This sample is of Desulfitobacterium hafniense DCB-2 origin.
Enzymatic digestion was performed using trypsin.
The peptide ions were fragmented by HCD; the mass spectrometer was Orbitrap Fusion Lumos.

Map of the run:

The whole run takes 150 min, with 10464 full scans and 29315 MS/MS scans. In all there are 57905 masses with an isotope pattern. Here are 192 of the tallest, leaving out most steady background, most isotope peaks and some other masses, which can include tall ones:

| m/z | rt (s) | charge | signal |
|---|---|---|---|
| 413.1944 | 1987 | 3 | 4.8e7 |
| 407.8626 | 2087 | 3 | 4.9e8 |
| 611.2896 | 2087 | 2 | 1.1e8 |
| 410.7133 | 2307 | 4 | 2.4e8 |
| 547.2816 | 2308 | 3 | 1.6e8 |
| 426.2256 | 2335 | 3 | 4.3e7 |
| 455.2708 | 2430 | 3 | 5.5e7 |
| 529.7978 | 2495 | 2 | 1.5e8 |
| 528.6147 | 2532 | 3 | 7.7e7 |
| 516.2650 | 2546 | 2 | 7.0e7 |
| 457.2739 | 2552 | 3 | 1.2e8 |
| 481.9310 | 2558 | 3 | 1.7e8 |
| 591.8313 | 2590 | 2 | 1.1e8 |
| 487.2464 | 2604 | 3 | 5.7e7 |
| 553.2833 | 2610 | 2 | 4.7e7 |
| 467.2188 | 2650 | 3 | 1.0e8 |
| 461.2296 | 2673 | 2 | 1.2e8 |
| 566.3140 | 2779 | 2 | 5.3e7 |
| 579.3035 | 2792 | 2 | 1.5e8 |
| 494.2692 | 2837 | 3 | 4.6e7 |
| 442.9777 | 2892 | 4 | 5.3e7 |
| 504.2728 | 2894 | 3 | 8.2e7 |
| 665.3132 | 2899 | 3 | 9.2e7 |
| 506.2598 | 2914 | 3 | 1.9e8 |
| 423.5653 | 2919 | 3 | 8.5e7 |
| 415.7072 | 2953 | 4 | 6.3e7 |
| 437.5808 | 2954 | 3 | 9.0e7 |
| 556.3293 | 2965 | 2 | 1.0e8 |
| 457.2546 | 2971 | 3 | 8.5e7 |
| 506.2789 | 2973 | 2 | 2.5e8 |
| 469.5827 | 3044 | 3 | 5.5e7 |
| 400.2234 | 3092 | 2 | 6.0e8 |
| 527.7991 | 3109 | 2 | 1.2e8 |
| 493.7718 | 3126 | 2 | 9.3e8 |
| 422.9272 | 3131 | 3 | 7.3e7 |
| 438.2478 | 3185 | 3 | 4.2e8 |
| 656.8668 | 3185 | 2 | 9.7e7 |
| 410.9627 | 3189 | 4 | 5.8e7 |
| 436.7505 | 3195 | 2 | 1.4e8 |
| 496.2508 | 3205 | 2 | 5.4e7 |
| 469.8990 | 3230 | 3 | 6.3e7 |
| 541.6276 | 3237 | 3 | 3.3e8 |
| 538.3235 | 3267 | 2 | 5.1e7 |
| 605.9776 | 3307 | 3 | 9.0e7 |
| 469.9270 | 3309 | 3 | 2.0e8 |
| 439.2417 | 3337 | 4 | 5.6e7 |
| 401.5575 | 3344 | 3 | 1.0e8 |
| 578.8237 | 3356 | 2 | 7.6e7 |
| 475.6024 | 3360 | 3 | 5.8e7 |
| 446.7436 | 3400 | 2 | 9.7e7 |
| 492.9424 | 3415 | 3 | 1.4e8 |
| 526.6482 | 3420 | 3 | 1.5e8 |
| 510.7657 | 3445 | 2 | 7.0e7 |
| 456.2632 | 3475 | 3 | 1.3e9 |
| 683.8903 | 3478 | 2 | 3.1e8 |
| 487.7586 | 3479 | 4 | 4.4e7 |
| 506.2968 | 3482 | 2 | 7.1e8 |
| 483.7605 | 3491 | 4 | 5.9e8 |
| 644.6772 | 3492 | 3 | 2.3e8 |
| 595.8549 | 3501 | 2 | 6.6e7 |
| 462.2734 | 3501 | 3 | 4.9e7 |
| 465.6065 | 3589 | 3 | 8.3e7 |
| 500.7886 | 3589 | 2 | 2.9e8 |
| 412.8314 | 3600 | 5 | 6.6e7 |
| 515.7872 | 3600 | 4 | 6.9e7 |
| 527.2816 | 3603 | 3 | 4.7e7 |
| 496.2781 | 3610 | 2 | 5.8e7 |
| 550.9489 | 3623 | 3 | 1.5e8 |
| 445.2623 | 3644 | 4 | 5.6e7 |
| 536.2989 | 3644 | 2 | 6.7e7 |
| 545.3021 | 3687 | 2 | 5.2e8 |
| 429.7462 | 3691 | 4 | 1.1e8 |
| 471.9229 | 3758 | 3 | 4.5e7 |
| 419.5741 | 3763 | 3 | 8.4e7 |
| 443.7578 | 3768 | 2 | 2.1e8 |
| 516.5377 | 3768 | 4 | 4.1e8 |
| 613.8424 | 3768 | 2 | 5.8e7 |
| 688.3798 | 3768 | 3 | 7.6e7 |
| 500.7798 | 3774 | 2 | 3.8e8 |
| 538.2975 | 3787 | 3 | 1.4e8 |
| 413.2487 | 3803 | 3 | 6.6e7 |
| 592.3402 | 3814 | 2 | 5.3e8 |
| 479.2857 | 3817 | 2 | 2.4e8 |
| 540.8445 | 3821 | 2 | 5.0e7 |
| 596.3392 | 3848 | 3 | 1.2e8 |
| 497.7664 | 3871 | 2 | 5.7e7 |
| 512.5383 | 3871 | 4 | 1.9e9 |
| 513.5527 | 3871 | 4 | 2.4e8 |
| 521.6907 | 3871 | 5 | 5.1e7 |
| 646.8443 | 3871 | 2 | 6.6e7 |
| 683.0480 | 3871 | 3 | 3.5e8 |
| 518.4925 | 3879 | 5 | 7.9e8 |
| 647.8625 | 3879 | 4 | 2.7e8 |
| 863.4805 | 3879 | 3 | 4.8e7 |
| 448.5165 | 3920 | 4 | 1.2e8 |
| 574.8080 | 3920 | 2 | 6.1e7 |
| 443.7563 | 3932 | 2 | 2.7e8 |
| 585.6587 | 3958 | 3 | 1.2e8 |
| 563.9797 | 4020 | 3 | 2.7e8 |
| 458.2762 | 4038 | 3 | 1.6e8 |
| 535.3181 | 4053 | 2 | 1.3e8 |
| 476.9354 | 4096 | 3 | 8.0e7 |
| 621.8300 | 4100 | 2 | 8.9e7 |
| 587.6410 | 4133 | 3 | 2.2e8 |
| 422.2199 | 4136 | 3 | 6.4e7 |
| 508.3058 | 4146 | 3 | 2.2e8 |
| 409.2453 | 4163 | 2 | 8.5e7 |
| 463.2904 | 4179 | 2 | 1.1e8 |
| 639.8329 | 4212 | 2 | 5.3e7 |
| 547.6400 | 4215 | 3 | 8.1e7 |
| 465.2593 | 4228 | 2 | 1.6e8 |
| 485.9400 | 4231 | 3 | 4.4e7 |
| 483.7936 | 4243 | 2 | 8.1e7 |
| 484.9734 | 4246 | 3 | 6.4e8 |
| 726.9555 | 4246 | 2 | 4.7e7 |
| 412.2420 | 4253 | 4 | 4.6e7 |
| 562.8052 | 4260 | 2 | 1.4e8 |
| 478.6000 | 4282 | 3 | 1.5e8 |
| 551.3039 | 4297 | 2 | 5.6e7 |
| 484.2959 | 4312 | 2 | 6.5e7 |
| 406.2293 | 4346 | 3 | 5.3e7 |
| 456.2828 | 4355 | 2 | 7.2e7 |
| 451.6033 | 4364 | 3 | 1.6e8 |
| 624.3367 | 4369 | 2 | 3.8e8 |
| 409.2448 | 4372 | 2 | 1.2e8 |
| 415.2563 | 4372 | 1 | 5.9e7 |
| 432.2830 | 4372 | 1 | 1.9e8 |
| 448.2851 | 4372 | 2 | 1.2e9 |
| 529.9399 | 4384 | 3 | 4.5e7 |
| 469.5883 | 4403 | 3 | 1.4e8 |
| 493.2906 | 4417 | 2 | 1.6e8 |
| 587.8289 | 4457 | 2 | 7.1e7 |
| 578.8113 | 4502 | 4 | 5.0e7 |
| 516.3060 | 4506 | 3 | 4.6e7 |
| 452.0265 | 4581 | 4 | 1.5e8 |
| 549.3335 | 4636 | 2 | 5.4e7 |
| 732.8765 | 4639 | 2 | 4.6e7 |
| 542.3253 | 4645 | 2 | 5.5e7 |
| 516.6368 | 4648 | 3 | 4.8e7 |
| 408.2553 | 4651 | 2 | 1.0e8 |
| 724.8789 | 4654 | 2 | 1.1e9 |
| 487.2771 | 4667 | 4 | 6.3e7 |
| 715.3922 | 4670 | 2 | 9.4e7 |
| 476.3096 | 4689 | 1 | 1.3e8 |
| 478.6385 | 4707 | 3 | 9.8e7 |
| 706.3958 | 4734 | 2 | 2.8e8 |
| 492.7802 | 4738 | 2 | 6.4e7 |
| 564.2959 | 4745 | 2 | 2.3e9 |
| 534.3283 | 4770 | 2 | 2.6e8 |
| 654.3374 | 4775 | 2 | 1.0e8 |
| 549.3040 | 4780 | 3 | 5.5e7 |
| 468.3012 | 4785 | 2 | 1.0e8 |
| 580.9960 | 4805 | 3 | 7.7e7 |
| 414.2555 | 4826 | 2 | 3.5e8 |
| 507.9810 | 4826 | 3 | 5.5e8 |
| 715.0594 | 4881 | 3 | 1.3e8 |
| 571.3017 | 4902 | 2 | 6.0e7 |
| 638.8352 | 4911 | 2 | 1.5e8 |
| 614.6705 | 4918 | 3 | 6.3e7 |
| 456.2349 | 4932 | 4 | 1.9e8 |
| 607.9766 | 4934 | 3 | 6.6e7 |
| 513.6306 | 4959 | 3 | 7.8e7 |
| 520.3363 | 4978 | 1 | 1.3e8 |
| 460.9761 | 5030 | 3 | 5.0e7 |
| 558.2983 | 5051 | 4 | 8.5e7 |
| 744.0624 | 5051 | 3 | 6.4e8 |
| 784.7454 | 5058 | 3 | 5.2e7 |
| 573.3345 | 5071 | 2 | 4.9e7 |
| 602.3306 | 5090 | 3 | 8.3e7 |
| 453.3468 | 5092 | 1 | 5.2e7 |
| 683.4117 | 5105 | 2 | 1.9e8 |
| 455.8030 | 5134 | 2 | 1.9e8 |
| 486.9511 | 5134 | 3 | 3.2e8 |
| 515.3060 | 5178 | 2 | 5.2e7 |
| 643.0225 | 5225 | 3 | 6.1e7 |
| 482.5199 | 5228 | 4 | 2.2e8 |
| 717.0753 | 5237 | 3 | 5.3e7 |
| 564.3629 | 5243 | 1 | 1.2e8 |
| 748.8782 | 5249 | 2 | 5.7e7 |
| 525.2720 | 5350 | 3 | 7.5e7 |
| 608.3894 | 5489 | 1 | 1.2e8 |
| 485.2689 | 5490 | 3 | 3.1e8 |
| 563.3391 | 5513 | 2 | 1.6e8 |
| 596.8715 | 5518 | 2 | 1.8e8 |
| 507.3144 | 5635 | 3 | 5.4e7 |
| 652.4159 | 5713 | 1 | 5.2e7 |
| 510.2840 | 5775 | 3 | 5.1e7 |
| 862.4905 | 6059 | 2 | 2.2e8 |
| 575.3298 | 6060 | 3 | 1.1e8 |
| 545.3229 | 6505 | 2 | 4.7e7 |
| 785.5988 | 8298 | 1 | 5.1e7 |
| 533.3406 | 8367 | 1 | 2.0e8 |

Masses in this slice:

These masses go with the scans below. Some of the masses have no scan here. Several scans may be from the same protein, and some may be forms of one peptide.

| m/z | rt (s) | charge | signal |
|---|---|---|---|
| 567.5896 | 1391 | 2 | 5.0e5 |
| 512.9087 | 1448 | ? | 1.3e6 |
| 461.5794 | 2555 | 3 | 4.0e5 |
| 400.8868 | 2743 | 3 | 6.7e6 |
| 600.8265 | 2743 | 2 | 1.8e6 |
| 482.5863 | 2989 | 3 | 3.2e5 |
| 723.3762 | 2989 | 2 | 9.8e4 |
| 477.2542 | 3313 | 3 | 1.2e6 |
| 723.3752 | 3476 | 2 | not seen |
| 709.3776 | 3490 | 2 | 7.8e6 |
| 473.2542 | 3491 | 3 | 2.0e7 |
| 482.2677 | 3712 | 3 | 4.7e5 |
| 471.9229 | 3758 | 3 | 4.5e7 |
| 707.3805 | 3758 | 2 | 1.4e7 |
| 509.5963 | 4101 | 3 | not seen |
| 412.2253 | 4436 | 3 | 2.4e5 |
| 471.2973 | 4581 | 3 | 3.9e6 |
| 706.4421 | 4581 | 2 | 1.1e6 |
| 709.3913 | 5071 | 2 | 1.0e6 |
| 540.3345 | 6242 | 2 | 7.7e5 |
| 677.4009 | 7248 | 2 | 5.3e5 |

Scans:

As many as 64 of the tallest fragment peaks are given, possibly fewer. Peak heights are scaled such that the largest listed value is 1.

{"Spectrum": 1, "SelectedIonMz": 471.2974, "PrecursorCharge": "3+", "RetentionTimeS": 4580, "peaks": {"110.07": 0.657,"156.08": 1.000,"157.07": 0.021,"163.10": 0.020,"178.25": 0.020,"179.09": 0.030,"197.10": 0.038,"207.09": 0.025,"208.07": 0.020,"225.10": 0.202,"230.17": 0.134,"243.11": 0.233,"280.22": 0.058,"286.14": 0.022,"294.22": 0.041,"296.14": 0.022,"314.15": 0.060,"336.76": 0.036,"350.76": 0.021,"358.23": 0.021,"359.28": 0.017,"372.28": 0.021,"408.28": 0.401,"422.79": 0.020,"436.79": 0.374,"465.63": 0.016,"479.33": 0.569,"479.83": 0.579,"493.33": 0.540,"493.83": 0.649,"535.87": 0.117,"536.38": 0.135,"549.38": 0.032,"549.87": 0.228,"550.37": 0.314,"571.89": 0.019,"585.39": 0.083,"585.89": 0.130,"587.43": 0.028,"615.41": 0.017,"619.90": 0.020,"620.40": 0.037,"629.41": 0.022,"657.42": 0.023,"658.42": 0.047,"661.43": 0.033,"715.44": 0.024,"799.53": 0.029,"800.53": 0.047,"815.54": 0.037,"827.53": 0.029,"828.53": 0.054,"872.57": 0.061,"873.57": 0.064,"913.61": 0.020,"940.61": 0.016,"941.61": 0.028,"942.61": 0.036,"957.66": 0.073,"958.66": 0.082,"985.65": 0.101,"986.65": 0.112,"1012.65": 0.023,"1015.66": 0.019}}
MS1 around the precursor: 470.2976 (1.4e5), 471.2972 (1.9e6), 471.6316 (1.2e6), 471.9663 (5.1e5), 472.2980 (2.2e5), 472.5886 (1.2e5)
Ion assignments:
y1	156.08
y2	243.11
y3	314.15
b1	587.43
b1^2	294.22
b2^2	350.76
b3	815.54
b3^2	408.28
b4	872.57
b4^2	436.79
b5	985.65
b5^2	493.33
b6^2	549.87
b7^2	585.39
y2-H2O	225.10
y3-H2O	296.14
b8-H2O^2	619.90
a5	957.66
internal-IDG	286.14
Imm-H	110.07
intact tag	230.17
b5^2 M+1	493.83
b4 M+1	873.57
a5 M+1	958.66
b5 M+1	986.65
Possible peptides:
* [+229.1629]-K[+229.1629]IDGLIASH - 99%

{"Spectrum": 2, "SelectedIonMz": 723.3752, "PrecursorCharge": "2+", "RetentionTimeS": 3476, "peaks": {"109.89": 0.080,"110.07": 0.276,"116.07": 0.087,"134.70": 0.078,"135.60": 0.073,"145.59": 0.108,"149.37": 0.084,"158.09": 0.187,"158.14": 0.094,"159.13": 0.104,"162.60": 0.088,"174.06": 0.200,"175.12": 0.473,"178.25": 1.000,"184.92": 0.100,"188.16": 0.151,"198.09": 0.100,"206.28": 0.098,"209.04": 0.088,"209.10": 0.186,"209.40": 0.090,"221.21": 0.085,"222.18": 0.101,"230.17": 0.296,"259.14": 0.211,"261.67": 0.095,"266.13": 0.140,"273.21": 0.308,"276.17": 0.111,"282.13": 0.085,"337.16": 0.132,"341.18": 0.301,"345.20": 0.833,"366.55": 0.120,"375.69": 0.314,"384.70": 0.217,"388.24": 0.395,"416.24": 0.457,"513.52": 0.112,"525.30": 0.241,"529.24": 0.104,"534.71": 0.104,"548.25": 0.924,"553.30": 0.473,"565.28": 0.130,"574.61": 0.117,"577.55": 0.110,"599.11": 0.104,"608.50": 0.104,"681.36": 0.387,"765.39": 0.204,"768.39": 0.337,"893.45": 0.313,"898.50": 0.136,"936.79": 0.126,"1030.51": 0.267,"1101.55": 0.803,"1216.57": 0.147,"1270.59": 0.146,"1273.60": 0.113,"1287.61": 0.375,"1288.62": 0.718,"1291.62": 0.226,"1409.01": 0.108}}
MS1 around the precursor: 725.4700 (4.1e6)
Ion assignments:
y1	175.12
y2	276.17
y4	565.28
y6	765.39
y7	893.45
y8	1030.51
y9	1101.55
b1	345.20
b2	416.24
b3	553.30
b4	681.36
b5	768.39
b5^2	384.70
y1-NH3	158.09
y2-NH3	259.14
y4-NH3	548.25
b5-H2O^2	375.69
a2	388.24
a3	525.30
internal-AH	209.10
internal-HQ	266.13
internal-AHQ	337.16
Imm-H	110.07
intact tag	230.17
Possible peptides:
* [+229.1629]-DAHQSLW[+31.9898]ATR - 90%

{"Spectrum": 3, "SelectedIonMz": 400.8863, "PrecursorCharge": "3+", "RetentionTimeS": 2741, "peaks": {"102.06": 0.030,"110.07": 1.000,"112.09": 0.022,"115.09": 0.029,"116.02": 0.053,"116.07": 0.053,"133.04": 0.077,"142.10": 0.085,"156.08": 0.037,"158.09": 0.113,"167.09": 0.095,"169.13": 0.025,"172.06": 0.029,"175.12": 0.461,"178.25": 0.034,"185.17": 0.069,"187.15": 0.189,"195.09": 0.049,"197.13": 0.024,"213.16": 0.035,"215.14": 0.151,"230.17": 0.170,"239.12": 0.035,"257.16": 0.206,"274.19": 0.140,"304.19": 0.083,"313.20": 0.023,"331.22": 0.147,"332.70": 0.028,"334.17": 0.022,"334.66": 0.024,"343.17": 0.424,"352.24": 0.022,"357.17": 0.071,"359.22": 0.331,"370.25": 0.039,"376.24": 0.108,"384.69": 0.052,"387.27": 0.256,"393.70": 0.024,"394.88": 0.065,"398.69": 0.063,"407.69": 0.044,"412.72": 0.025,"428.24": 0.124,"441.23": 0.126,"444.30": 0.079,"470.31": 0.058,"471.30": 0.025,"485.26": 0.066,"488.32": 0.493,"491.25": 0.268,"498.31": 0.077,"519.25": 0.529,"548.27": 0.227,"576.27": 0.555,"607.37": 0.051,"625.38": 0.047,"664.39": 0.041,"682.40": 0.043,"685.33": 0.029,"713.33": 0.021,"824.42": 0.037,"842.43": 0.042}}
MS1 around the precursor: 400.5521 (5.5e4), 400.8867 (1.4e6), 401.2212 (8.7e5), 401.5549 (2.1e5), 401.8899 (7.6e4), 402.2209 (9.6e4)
Ion assignments:
y1	175.12
y2	274.19
y3	387.27
y4	488.32
y5	625.38
y5^2	313.20
y6	682.40
y7	842.43
b1	359.22
b2	519.25
b3	576.27
b4	713.33
b4^2	357.17
b5^2	407.69
y1-NH3	158.09
y2-NH3	257.16
y3-NH3	370.25
y4-H2O	470.31
y4-NH3	471.30
y5-H2O	607.37
y5-H2O^2	304.19
y6-H2O	664.39
y6-H2O^2	332.70
y7-H2O	824.42
y7-H2O^2	412.72
b5-H2O^2	398.69
a1	331.22
a2	491.25
a3	548.27
a4	685.33
parent-H2O^3	394.88
internal-GH-CO	167.09
internal-LV-CO	185.17
internal-TL-CO	187.15
internal-GH	195.09
internal-TL-H2O	197.13
internal-LV	213.16
internal-TL	215.14
internal-HT	239.12
Imm-E	102.06
Imm-H	110.07
Imm-R-NH3	112.09
Imm-C(cam)	133.04
intact tag	230.17
Possible peptides:
* [+229.1629]-EC[+57.0215]GHTLVR - 99%

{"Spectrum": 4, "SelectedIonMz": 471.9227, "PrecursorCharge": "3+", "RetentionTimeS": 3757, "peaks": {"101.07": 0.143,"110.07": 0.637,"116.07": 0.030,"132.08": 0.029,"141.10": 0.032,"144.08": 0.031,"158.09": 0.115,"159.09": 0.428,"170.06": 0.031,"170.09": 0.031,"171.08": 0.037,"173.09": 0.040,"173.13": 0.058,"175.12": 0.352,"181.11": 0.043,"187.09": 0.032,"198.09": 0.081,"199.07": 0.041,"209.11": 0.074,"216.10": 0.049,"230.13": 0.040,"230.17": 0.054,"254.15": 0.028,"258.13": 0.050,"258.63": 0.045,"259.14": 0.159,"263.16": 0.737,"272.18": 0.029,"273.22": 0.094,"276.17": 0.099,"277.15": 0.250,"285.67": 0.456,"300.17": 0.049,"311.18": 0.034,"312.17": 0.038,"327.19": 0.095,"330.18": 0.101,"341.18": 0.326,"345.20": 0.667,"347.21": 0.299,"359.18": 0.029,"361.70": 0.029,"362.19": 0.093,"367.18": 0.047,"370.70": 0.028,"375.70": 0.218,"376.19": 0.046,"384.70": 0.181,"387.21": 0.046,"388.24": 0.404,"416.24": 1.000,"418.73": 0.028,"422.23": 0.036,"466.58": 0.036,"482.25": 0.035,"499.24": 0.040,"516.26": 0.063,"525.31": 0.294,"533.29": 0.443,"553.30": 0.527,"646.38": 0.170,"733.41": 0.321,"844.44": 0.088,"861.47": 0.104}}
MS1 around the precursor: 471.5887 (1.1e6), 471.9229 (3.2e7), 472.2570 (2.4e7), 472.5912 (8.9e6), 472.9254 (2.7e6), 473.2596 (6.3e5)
Relative to scan 2, the neutral mass is about 31.99 Da lighter. The peaks in common include that scan's b1, b2, b3, b5^2, y1 and y2. Shifted by that mass: scan 2's y4 to 533.29, y6 to 733.41, y7 to 861.47.
Ion assignments:
y1	175.12
y2	276.17
y3	347.21
y4	533.29
y5	646.38
y6	733.41
y7	861.47
b1	345.20
b2	416.24
b3	553.30
b3^2	277.15
b4^2	341.18
b5^2	384.70
y1-NH3	158.09
y2-NH3	259.14
y3-NH3	330.18
y4-NH3	516.26
y4-NH3^2	258.63
y7-NH3	844.44
y7-H2O^2	422.23
b5-H2O^2	375.70
b5-NH3^2	376.19
a2	388.24
a3	525.31
internal-AT	173.09
internal-AH-CO	181.11
internal-QS-H2O	198.09
internal-AH	209.11
internal-QS	216.10
internal-WA-CO	230.13
internal-WA	258.13
internal-LW-CO	272.18
internal-LW	300.17
internal-WAT	359.18
internal-SLW	387.21
Imm-Q	101.07
Imm-H	110.07
Imm-W	159.09
intact tag	230.17
Possible peptides:
* [+229.1629]-DAHQSLWATR - 99%

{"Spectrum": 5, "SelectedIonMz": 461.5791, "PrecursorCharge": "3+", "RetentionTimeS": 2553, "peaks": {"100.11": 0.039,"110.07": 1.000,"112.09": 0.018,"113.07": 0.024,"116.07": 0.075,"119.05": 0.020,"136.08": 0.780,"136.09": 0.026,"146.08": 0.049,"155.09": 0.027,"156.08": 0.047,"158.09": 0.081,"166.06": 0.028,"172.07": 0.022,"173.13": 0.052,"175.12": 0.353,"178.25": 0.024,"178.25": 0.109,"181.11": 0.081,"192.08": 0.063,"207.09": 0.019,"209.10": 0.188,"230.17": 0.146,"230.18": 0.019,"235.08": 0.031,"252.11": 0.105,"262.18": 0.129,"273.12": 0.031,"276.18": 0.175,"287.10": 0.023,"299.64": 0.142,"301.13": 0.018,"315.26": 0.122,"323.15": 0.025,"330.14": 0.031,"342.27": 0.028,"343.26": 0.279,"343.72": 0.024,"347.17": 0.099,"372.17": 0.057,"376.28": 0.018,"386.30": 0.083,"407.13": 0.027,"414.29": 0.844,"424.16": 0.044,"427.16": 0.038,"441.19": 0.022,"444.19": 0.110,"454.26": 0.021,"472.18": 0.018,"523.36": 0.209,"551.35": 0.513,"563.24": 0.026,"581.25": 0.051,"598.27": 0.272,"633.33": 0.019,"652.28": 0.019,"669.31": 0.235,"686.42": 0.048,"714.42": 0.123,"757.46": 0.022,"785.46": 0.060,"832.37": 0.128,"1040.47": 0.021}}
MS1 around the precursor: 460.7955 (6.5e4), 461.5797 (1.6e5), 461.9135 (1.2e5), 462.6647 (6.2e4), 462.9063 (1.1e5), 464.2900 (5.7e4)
Ion assignments:
y1	175.12
y3	347.17
y5	598.27
y5^2	299.64
y6	669.31
y7	832.37
y9	1040.47
b1	343.26
b2	414.29
b3	551.35
b3^2	276.18
b4	714.42
b5	785.46
y1-NH3	158.09
y2-NH3	273.12
y3-NH3	330.14
y4-NH3	444.19
y5-NH3	581.25
y6-NH3	652.28
a1	315.26
a2	386.30
a3	523.36
a4	686.42
a5	757.46
internal-NG	172.07
internal-AH-CO	181.11
internal-AH	209.10
internal-HN	252.11
internal-NGD	287.10
internal-HY	301.13
internal-AHN	323.15
internal-AHY	372.17
internal-HNGD	424.16
Imm-H	110.07
Imm-R-NH3	112.09
Imm-Y	136.08
intact tag	230.17
Possible peptides:
* [+229.1629]-IAHYAHNGDR - 99%

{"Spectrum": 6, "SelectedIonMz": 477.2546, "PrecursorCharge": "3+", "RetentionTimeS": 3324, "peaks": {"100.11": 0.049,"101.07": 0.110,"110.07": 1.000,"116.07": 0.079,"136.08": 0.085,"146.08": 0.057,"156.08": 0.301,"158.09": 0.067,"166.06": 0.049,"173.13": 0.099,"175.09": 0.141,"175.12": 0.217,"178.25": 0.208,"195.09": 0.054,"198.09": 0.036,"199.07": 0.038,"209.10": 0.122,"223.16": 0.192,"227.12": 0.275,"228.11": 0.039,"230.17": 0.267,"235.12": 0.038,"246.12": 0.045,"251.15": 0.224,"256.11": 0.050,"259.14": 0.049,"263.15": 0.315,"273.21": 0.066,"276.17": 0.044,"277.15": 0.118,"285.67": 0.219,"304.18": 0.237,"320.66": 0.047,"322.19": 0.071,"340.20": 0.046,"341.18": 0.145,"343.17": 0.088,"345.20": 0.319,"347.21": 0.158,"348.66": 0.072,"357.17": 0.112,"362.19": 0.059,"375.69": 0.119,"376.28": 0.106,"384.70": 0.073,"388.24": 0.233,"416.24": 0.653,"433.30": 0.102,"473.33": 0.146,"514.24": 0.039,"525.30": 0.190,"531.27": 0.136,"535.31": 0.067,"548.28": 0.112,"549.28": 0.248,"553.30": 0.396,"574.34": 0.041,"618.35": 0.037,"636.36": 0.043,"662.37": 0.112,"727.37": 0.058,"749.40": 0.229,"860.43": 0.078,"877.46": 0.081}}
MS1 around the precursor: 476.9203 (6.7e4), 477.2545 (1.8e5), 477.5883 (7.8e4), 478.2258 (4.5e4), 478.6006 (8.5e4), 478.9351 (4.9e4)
Compared with scan 4, this peptide measures about 16.00 Da heavier. Shared peaks include that scan's b2, b3, b3^2, b4^2, b5^2, y1, y2 and y3. Moved by the same mass: that scan's y4 to 549.28, y5 to 662.37, y6 to 749.40, y7 to 877.46.
Ion assignments:
y1	175.12
y2	276.17
y3	347.21
y4	549.28
y5	662.37
y6	749.40
y7	877.46
b1	345.20
b2	416.24
b3	553.30
b3^2	277.15
b4^2	341.18
b5^2	384.70
y1-NH3	158.09
y2-NH3	259.14
y4-H2O	531.27
y7-NH3	860.43
b5-H2O^2	375.69
a2	388.24
a3	525.30
internal-AH	209.10
Imm-Q	101.07
Imm-H	110.07
intact tag	230.17
Possible peptides:
* [+229.1629]-DAHQSLW[+15.9949]ATR - 90%

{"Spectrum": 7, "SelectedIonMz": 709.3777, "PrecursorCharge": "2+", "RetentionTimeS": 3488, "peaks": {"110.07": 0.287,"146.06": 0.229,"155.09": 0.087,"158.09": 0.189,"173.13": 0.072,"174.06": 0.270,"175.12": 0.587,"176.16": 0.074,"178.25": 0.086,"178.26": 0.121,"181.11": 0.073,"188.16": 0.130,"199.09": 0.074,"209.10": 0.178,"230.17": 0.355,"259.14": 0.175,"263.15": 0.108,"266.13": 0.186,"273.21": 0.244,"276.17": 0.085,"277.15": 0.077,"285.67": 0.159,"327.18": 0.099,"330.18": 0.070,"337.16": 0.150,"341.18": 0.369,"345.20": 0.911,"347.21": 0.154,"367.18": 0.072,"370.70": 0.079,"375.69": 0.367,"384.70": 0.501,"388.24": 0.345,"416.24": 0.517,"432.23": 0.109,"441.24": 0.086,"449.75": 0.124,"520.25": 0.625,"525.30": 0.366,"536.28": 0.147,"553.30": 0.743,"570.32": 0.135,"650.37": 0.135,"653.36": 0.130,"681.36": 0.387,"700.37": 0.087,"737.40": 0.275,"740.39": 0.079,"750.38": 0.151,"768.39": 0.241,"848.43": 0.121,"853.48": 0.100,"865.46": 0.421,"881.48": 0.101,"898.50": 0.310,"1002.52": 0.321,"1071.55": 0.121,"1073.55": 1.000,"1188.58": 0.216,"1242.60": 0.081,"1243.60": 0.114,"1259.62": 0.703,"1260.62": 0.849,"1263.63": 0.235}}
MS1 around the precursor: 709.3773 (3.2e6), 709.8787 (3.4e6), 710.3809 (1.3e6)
Against scan 4, this peptide measures about 3.99 Da heavier. Recurring here: scan 4's b1, b2, b3, b5^2, y1, y2 and y3. Moved by the same mass: that scan's y5 to 650.37, y6 to 737.40, y7 to 865.46.
Ion assignments:
y1	175.12
y2	276.17
y3	347.21
y5	650.37
y6	737.40
y7	865.46
y8	1002.52
y9	1073.55
b1	345.20
b2	416.24
b3	553.30
b4	681.36
b5	768.39
b5^2	384.70
b6	881.48
b6^2	441.24
b7	1071.55
b7^2	536.28
y1-NH3	158.09
y2-NH3	259.14
y3-NH3	330.18
y4-NH3	520.25
y7-NH3	848.43
b5-H2O	750.38
b5-H2O^2	375.69
b6-H2O^2	432.23
a2	388.24
a3	525.30
a4	653.36
a5	740.39
a6	853.48
parent-H2O^2	700.37
internal-AH-CO	181.11
internal-AH	209.10
internal-HQ	266.13
internal-AHQ	337.16
Imm-H	110.07
intact tag	230.17
Possible peptides:
* [+229.1629]-DAHQSLW[+3.9949]ATR - 90%

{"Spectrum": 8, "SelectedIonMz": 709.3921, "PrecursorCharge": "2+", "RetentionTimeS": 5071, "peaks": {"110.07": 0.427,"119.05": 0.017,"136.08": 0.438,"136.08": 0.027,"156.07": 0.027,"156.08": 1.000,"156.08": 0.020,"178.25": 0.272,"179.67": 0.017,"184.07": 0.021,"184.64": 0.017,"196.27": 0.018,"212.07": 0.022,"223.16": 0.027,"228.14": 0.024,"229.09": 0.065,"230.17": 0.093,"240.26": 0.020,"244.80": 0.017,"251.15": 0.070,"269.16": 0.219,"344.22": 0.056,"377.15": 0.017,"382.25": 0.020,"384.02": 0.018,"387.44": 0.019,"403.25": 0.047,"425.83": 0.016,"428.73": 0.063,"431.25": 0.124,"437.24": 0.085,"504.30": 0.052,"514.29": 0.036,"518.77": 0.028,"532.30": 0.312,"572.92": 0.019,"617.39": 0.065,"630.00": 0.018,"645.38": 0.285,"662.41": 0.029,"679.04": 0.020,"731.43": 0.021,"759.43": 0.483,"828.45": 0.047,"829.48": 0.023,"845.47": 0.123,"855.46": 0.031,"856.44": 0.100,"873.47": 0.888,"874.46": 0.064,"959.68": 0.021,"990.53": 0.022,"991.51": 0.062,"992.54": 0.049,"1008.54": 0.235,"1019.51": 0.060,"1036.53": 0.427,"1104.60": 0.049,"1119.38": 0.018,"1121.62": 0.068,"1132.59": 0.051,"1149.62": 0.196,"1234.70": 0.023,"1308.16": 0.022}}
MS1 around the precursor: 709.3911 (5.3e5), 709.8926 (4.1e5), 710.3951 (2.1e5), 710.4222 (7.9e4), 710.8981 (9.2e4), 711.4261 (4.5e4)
Ion assignments:
y1	156.08
y2	269.16
y3	382.25
b1	344.22
b2	431.25
b3	532.30
b4	645.38
b5	759.43
b6	873.47
b7	1036.53
b8	1149.62
y2-H2O	251.15
b3-H2O	514.29
b6-H2O	855.46
b6-NH3	856.44
b7-NH3	1019.51
b8-NH3	1132.59
a2	403.25
a3	504.30
a4	617.39
a5	731.43
a6	845.47
a7	1008.54
a8	1121.62
internal-LN	228.14
internal-NN	229.09
Imm-H	110.07
Imm-Y	136.08
intact tag	230.17
Possible peptides:
* [+229.1629]-NSTLNNYLLH - 99%

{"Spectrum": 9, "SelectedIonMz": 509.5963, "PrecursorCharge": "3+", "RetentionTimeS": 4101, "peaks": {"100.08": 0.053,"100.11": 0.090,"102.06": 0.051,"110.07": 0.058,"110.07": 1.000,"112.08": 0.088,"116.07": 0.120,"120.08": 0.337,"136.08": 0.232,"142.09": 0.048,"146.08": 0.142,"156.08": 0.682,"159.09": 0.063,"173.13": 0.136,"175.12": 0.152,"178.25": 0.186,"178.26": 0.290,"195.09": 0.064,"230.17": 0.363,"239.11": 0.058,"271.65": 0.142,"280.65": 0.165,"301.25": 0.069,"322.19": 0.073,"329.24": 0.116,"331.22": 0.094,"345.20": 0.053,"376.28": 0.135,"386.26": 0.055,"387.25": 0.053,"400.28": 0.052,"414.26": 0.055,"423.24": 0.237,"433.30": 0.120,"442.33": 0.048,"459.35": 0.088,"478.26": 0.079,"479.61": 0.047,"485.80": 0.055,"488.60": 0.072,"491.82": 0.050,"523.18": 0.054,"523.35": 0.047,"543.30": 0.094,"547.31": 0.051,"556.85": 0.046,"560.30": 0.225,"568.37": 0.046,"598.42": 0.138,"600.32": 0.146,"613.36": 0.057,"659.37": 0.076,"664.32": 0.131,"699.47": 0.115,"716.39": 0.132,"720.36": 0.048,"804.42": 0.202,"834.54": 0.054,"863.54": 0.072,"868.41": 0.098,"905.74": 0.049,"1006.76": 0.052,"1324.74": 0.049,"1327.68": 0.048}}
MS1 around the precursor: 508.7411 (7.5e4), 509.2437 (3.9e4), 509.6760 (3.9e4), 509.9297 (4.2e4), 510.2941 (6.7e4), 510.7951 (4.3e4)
Ion assignments:
y1	175.12
y2	322.19
y3	423.24
y4	560.30
y4^2	280.65
y5	659.37
y6	716.39
b1	331.22
b2	478.26
b4	664.32
b6	868.41
y4-H2O^2	271.65
b2-CH4SO	414.26
b3-CH4SO	543.30
b4-CH4SO	600.32
b6-CH4SO	804.42
Imm-E	102.06
Imm-H	110.07
Imm-F	120.08
intact tag	230.17
Possible peptides:
* [+229.1629]-TM[+15.9949]EGFGVHTFR - 99%

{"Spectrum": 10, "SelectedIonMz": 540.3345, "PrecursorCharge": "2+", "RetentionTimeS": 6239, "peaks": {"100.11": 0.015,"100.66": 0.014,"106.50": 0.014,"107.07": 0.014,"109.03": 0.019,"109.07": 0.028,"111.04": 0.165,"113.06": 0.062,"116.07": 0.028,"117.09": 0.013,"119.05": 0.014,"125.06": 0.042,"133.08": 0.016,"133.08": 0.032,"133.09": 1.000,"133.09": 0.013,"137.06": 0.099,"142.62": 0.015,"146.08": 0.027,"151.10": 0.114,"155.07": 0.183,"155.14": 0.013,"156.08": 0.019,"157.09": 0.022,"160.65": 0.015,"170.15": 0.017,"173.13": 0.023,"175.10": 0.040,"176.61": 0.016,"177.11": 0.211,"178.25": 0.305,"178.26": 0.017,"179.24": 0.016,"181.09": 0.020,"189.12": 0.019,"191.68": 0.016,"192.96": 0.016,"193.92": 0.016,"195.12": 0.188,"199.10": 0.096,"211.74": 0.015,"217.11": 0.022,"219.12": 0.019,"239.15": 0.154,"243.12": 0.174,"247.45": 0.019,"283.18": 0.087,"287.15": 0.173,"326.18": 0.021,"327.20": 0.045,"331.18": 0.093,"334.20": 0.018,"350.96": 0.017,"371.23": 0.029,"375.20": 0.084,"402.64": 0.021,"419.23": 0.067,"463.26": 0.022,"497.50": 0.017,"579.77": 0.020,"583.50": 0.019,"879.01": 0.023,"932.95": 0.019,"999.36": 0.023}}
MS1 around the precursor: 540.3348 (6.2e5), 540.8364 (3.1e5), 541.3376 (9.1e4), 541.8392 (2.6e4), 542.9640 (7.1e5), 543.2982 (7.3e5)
Ion assignments: none
Possible peptides: no peptide assigned

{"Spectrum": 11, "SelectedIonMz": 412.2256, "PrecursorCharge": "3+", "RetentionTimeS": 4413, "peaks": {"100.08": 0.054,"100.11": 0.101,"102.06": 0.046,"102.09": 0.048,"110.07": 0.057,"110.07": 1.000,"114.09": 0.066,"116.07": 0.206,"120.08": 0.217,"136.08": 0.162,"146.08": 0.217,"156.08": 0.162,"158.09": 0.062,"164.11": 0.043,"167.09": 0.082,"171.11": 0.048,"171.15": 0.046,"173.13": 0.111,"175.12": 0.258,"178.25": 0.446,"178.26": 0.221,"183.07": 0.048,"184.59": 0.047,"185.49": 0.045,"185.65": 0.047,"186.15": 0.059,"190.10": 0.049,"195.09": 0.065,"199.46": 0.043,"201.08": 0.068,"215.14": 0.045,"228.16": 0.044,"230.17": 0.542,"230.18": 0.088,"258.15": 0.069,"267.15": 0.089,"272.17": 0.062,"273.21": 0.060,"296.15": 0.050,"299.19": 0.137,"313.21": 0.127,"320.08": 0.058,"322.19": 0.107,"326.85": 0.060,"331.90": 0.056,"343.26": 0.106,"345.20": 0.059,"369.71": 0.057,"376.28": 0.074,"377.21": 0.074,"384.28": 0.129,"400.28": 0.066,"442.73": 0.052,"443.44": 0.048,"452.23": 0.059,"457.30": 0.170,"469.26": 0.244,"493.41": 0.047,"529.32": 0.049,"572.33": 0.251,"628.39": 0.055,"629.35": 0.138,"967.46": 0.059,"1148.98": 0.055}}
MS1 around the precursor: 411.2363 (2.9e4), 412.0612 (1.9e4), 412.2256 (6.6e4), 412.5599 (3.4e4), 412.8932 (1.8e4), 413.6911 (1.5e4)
Ion assignments:
y1	175.12
y2	322.19
y3	469.26
b1	343.26
b2	457.30
b3	572.33
b4	629.35
y1-NH3	158.09
y3-NH3	452.23
Imm-H	110.07
Imm-F	120.08
intact tag	230.17
Possible peptides:
* [+229.1629]-LNDGHFFR - 95%

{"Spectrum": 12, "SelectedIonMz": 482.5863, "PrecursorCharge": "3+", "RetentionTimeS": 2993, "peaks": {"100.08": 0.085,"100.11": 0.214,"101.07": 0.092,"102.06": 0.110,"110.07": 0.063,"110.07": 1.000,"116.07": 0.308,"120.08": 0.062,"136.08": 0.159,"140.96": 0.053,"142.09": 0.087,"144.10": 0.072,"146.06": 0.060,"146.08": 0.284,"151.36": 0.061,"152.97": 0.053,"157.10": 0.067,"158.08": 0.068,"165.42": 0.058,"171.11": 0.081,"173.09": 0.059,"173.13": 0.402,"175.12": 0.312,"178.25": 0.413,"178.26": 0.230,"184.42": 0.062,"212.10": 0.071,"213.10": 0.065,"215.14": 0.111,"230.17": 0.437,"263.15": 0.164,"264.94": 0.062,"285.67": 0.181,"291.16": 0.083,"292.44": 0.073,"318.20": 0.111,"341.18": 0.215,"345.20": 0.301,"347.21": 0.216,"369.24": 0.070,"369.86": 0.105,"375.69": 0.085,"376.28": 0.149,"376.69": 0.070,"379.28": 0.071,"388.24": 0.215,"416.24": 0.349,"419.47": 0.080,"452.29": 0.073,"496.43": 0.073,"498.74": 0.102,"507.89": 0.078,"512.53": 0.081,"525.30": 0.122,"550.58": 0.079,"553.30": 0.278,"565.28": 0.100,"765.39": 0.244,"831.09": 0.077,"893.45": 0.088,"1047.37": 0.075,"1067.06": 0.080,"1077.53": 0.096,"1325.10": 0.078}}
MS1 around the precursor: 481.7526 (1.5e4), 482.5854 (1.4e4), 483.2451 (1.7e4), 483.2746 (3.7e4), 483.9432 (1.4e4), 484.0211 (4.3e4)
Same neutral mass as scan 2, at another charge, but 8 min earlier. Recurring here: that scan's b1, b2, b3, y1, y4, y6 and y7.
Ion assignments:
y1	175.12
y3	347.21
y4	565.28
y6	765.39
y7	893.45
b1	345.20
b2	416.24
b3	553.30
b4^2	341.18
b5-H2O^2	375.69
a2	388.24
a3	525.30
Imm-Q	101.07
Imm-H	110.07
intact tag	230.17
Possible peptides:
* [+229.1629]-DAHQSLW[+31.9898]ATR - 90%

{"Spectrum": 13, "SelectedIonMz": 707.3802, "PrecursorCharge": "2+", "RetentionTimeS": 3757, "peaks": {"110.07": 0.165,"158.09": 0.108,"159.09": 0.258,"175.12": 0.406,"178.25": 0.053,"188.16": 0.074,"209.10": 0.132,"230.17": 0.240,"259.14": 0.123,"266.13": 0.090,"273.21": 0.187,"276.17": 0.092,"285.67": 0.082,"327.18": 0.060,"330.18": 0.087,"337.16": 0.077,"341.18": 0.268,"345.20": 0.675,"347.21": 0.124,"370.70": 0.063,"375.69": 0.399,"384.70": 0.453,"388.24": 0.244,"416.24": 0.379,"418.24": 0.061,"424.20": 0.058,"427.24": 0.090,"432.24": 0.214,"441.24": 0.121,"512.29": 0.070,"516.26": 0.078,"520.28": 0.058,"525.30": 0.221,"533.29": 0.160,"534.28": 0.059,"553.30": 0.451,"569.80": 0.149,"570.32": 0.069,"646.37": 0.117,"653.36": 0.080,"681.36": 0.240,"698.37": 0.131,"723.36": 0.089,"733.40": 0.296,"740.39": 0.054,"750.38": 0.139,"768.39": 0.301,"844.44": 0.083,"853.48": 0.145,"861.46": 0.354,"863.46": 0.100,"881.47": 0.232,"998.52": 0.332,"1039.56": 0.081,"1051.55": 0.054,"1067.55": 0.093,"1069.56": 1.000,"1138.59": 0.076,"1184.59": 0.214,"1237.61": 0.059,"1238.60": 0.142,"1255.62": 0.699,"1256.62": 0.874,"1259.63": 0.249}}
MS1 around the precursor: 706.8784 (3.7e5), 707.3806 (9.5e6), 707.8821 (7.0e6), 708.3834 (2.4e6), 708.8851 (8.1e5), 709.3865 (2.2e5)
The same neutral mass as scan 4, at another charge and at about the same time. Recurring here: that scan's b5^2, y1, y2, y3, y4, y5, y6 and y7.
Ion assignments:
y1	175.12
y2	276.17
y3	347.21
y4	533.29
y5	646.37
y6	733.40
y7	861.46
y8	998.52
y9	1069.56
b1	345.20
b2	416.24
b3	553.30
b4	681.36
b5	768.39
b5^2	384.70
b6	881.47
b6^2	441.24
b7	1067.55
b7^2	534.28
b8	1138.59
b8^2	569.80
y1-NH3	158.09
y2-NH3	259.14
y3-NH3	330.18
y4-NH3	516.26
y7-NH3	844.44
y9-H2O	1051.55
b5-H2O	750.38
b5-H2O^2	375.69
b6-H2O	863.46
b6-H2O^2	432.24
a2	388.24
a3	525.30
a4	653.36
a5	740.39
a6	853.48
a7	1039.56
parent-H2O^2	698.37
internal-AH	209.10
internal-HQ	266.13
internal-AHQ	337.16
internal-AHQS	424.20
Imm-H	110.07
Imm-W	159.09
intact tag	230.17
Possible peptides:
* [+229.1629]-DAHQSLWATR - 99%

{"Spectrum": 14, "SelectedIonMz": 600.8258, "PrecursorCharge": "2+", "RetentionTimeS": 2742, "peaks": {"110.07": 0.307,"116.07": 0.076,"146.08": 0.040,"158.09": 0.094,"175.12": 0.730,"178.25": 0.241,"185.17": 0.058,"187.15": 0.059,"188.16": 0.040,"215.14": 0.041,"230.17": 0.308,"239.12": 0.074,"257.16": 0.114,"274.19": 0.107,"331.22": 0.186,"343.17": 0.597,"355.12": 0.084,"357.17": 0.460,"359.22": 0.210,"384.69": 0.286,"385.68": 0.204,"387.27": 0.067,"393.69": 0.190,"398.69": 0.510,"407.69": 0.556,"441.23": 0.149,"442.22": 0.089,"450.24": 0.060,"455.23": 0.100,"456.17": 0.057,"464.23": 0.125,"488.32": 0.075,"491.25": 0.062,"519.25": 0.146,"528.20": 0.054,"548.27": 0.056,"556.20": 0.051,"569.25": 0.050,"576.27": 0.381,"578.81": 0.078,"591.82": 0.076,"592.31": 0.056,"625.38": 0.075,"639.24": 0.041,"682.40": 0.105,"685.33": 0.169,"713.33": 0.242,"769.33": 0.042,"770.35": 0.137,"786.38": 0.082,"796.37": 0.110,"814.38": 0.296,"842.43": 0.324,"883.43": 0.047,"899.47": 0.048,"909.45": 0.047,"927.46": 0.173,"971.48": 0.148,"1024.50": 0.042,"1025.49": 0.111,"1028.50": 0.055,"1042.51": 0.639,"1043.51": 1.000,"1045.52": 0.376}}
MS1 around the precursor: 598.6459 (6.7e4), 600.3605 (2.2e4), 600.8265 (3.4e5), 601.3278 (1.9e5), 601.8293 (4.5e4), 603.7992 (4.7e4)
The same neutral mass as scan 3, in a different charge state and at about the same time. Shared peaks include scan 3's b5^2, y1, y2, y3, y4, y5, y6 and y7.
Ion assignments:
y1	175.12
y2	274.19
y3	387.27
y4	488.32
y5	625.38
y6	682.40
y7	842.43
b1	359.22
b2	519.25
b3	576.27
b4	713.33
b4^2	357.17
b5	814.38
b5^2	407.69
b6	927.46
b6^2	464.23
y1-NH3	158.09
y2-NH3	257.16
b5-H2O	796.37
b5-H2O^2	398.69
b6-H2O	909.45
b6-H2O^2	455.23
a1	331.22
a2	491.25
a3	548.27
a4	685.33
a5	786.38
a6	899.47
parent-H2O^2	591.82
parent-NH3^2	592.31
internal-TL-CO	187.15
internal-TL	215.14
internal-HT	239.12
internal-C[+57.0215]GH	355.12
internal-C[+57.0215]GHT	456.17
Imm-H	110.07
intact tag	230.17
Possible peptides:
* [+229.1629]-EC[+57.0215]GHTLVR - 99%

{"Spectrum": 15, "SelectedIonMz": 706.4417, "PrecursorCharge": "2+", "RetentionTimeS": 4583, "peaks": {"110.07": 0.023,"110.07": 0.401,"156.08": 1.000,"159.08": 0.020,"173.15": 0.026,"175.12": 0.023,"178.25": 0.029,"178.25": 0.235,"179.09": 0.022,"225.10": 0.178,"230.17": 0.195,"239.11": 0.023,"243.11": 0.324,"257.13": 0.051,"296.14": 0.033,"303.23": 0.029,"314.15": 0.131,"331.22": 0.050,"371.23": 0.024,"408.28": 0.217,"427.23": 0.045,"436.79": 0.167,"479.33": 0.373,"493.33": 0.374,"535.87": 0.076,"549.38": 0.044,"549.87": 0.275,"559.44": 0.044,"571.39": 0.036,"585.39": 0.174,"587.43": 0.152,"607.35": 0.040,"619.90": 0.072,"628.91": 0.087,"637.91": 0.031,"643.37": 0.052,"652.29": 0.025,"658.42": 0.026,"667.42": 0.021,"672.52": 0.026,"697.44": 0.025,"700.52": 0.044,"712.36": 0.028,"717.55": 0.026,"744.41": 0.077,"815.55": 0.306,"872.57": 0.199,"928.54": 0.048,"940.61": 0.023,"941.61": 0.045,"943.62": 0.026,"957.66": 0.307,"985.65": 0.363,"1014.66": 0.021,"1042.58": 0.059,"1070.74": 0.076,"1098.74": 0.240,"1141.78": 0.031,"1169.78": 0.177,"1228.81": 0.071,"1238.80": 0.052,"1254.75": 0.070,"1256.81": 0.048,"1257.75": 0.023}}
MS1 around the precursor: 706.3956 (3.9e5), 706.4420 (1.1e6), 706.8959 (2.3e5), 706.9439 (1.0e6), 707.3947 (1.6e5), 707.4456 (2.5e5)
Same neutral mass as scan 1, in a different charge state and at about the same time. The peaks in common include that scan's b4^2, b5, b5^2, b6^2, b7^2, y1, y2 and y3.
Ion assignments:
y1	156.08
y2	243.11
y3	314.15
y4	427.23
y7	712.36
b1	587.43
b2	700.52
b3	815.55
b4	872.57
b4^2	436.79
b5	985.65
b5^2	493.33
b6	1098.74
b6^2	549.87
b7	1169.78
b7^2	585.39
b8	1256.81
b8^2	628.91
y2-H2O	225.10
y3-H2O	296.14
b8-H2O	1238.80
b8-H2O^2	619.90
a1	559.44
a2	672.52
a5	957.66
a6	1070.74
a7	1141.78
a8	1228.81
parent-H2O^2	697.44
internal-AS	159.08
Imm-H	110.07
intact tag	230.17
Possible peptides:
* [+229.1629]-K[+229.1629]IDGLIASH - 99%

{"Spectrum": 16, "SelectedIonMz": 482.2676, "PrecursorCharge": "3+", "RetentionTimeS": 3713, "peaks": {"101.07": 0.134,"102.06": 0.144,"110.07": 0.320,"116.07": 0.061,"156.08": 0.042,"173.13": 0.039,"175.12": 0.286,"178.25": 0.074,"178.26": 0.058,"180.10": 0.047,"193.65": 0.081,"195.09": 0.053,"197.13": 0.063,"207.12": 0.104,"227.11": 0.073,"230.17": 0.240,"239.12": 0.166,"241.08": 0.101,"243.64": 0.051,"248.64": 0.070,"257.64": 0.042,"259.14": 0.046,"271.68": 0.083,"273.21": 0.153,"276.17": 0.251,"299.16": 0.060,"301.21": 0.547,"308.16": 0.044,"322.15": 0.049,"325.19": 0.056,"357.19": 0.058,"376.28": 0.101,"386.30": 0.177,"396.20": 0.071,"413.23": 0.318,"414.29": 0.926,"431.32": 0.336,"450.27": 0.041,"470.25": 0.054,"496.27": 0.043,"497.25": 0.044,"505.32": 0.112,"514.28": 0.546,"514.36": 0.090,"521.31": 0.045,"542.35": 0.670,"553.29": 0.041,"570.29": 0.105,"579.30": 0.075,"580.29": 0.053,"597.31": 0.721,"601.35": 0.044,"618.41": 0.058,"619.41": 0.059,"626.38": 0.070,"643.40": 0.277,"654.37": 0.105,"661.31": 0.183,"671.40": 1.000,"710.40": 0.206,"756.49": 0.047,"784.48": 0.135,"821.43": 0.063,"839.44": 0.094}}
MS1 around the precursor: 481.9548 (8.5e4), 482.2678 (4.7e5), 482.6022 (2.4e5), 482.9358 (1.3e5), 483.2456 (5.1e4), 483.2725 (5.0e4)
Ion assignments:
y1	175.12
y2	276.17
y3	413.23
y3^2	207.12
y4	514.28
y4^2	257.64
y5	661.31
b1	301.21
b2	414.29
b3	542.35
b4	671.40
b5	784.48
y2-NH3	259.14
y3-NH3	396.20
y4-H2O	496.27
y4-NH3	497.25
y4-H2O^2	248.64
y5-CH4SO	597.31
y5-H2O^2	322.15
y6-CH4SO	710.40
y7-CH4SO	839.44
b4-NH3	654.37
a1	273.21
a2	386.30
a3	514.36
a4	643.40
a5	756.49
internal-TH	239.12
Imm-Q	101.07
Imm-E	102.06
Imm-H	110.07
intact tag	230.17
Possible peptides:
* [+229.1629]-AIQELM[+15.9949]THTR - 99%

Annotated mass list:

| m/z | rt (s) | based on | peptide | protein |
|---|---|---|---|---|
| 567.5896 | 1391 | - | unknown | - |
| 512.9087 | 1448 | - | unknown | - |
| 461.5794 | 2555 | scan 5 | [+229.1629]-IAHYAHNGDR | Molybdopterin oxidoreductase (B8FW62) |
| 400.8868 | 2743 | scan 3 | [+229.1629]-EC[+57.0215]GHTLVR | mutM |
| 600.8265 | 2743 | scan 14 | [+229.1629]-EC[+57.0215]GHTLVR | mutM |
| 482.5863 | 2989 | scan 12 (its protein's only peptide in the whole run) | [+229.1629]-DAHQSLW[+31.9898]ATR | Acetyl-CoA carboxylase, biotin carboxyl carrier protein (B8FQ65) (rests on one peptide) |
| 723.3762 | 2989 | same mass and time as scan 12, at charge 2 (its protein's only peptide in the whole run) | [+229.1629]-DAHQSLW[+31.9898]ATR | Acetyl-CoA carboxylase, biotin carboxyl carrier protein (B8FQ65) (rests on one peptide) |
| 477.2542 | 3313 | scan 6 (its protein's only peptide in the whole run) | [+229.1629]-DAHQSLW[+15.9949]ATR | Acetyl-CoA carboxylase, biotin carboxyl carrier protein (B8FQ65) (rests on one peptide) |
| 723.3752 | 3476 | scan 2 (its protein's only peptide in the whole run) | [+229.1629]-DAHQSLW[+31.9898]ATR | Acetyl-CoA carboxylase, biotin carboxyl carrier protein (B8FQ65) (rests on one peptide) |
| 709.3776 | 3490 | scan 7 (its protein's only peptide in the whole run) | [+229.1629]-DAHQSLW[+3.9949]ATR | Acetyl-CoA carboxylase, biotin carboxyl carrier protein (B8FQ65) (rests on one peptide) |
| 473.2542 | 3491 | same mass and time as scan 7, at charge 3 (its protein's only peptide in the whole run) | [+229.1629]-DAHQSLW[+3.9949]ATR | Acetyl-CoA carboxylase, biotin carboxyl carrier protein (B8FQ65) (rests on one peptide) |
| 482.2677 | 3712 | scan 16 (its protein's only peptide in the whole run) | [+229.1629]-AIQELM[+15.9949]THTR | Uncharacterized protein (B8FSG2) (rests on one peptide) |
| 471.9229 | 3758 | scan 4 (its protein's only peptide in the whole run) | [+229.1629]-DAHQSLWATR | Acetyl-CoA carboxylase, biotin carboxyl carrier protein (B8FQ65) (rests on one peptide) |
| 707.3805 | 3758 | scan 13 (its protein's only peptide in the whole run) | [+229.1629]-DAHQSLWATR | Acetyl-CoA carboxylase, biotin carboxyl carrier protein (B8FQ65) (rests on one peptide) |
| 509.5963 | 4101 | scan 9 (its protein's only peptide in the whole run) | [+229.1629]-TM[+15.9949]EGFGVHTFR | Catalase (B8FZL5) (rests on one peptide) |
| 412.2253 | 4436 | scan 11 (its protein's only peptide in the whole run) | [+229.1629]-LNDGHFFR | Stage 0 sporulation protein A homolog (B8FRB7) (rests on one peptide) |
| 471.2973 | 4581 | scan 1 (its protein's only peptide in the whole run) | [+229.1629]-K[+229.1629]IDGLIASH | VanW family protein (B8FVP0) (rests on one peptide) |
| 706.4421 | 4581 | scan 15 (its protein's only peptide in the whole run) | [+229.1629]-K[+229.1629]IDGLIASH | VanW family protein (B8FVP0) (rests on one peptide) |
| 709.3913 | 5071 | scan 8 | [+229.1629]-NSTLNNYLLH | Molybdopterin oxidoreductase (B8FW62) |
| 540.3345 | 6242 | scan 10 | unknown | - |
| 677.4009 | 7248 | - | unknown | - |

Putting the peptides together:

- Scans 5 and 8: 2 peptides of Molybdopterin oxidoreductase (Dhaf_2648, B8FW62). These scans cover residues 50-59 and 301-310 of its 747 residues.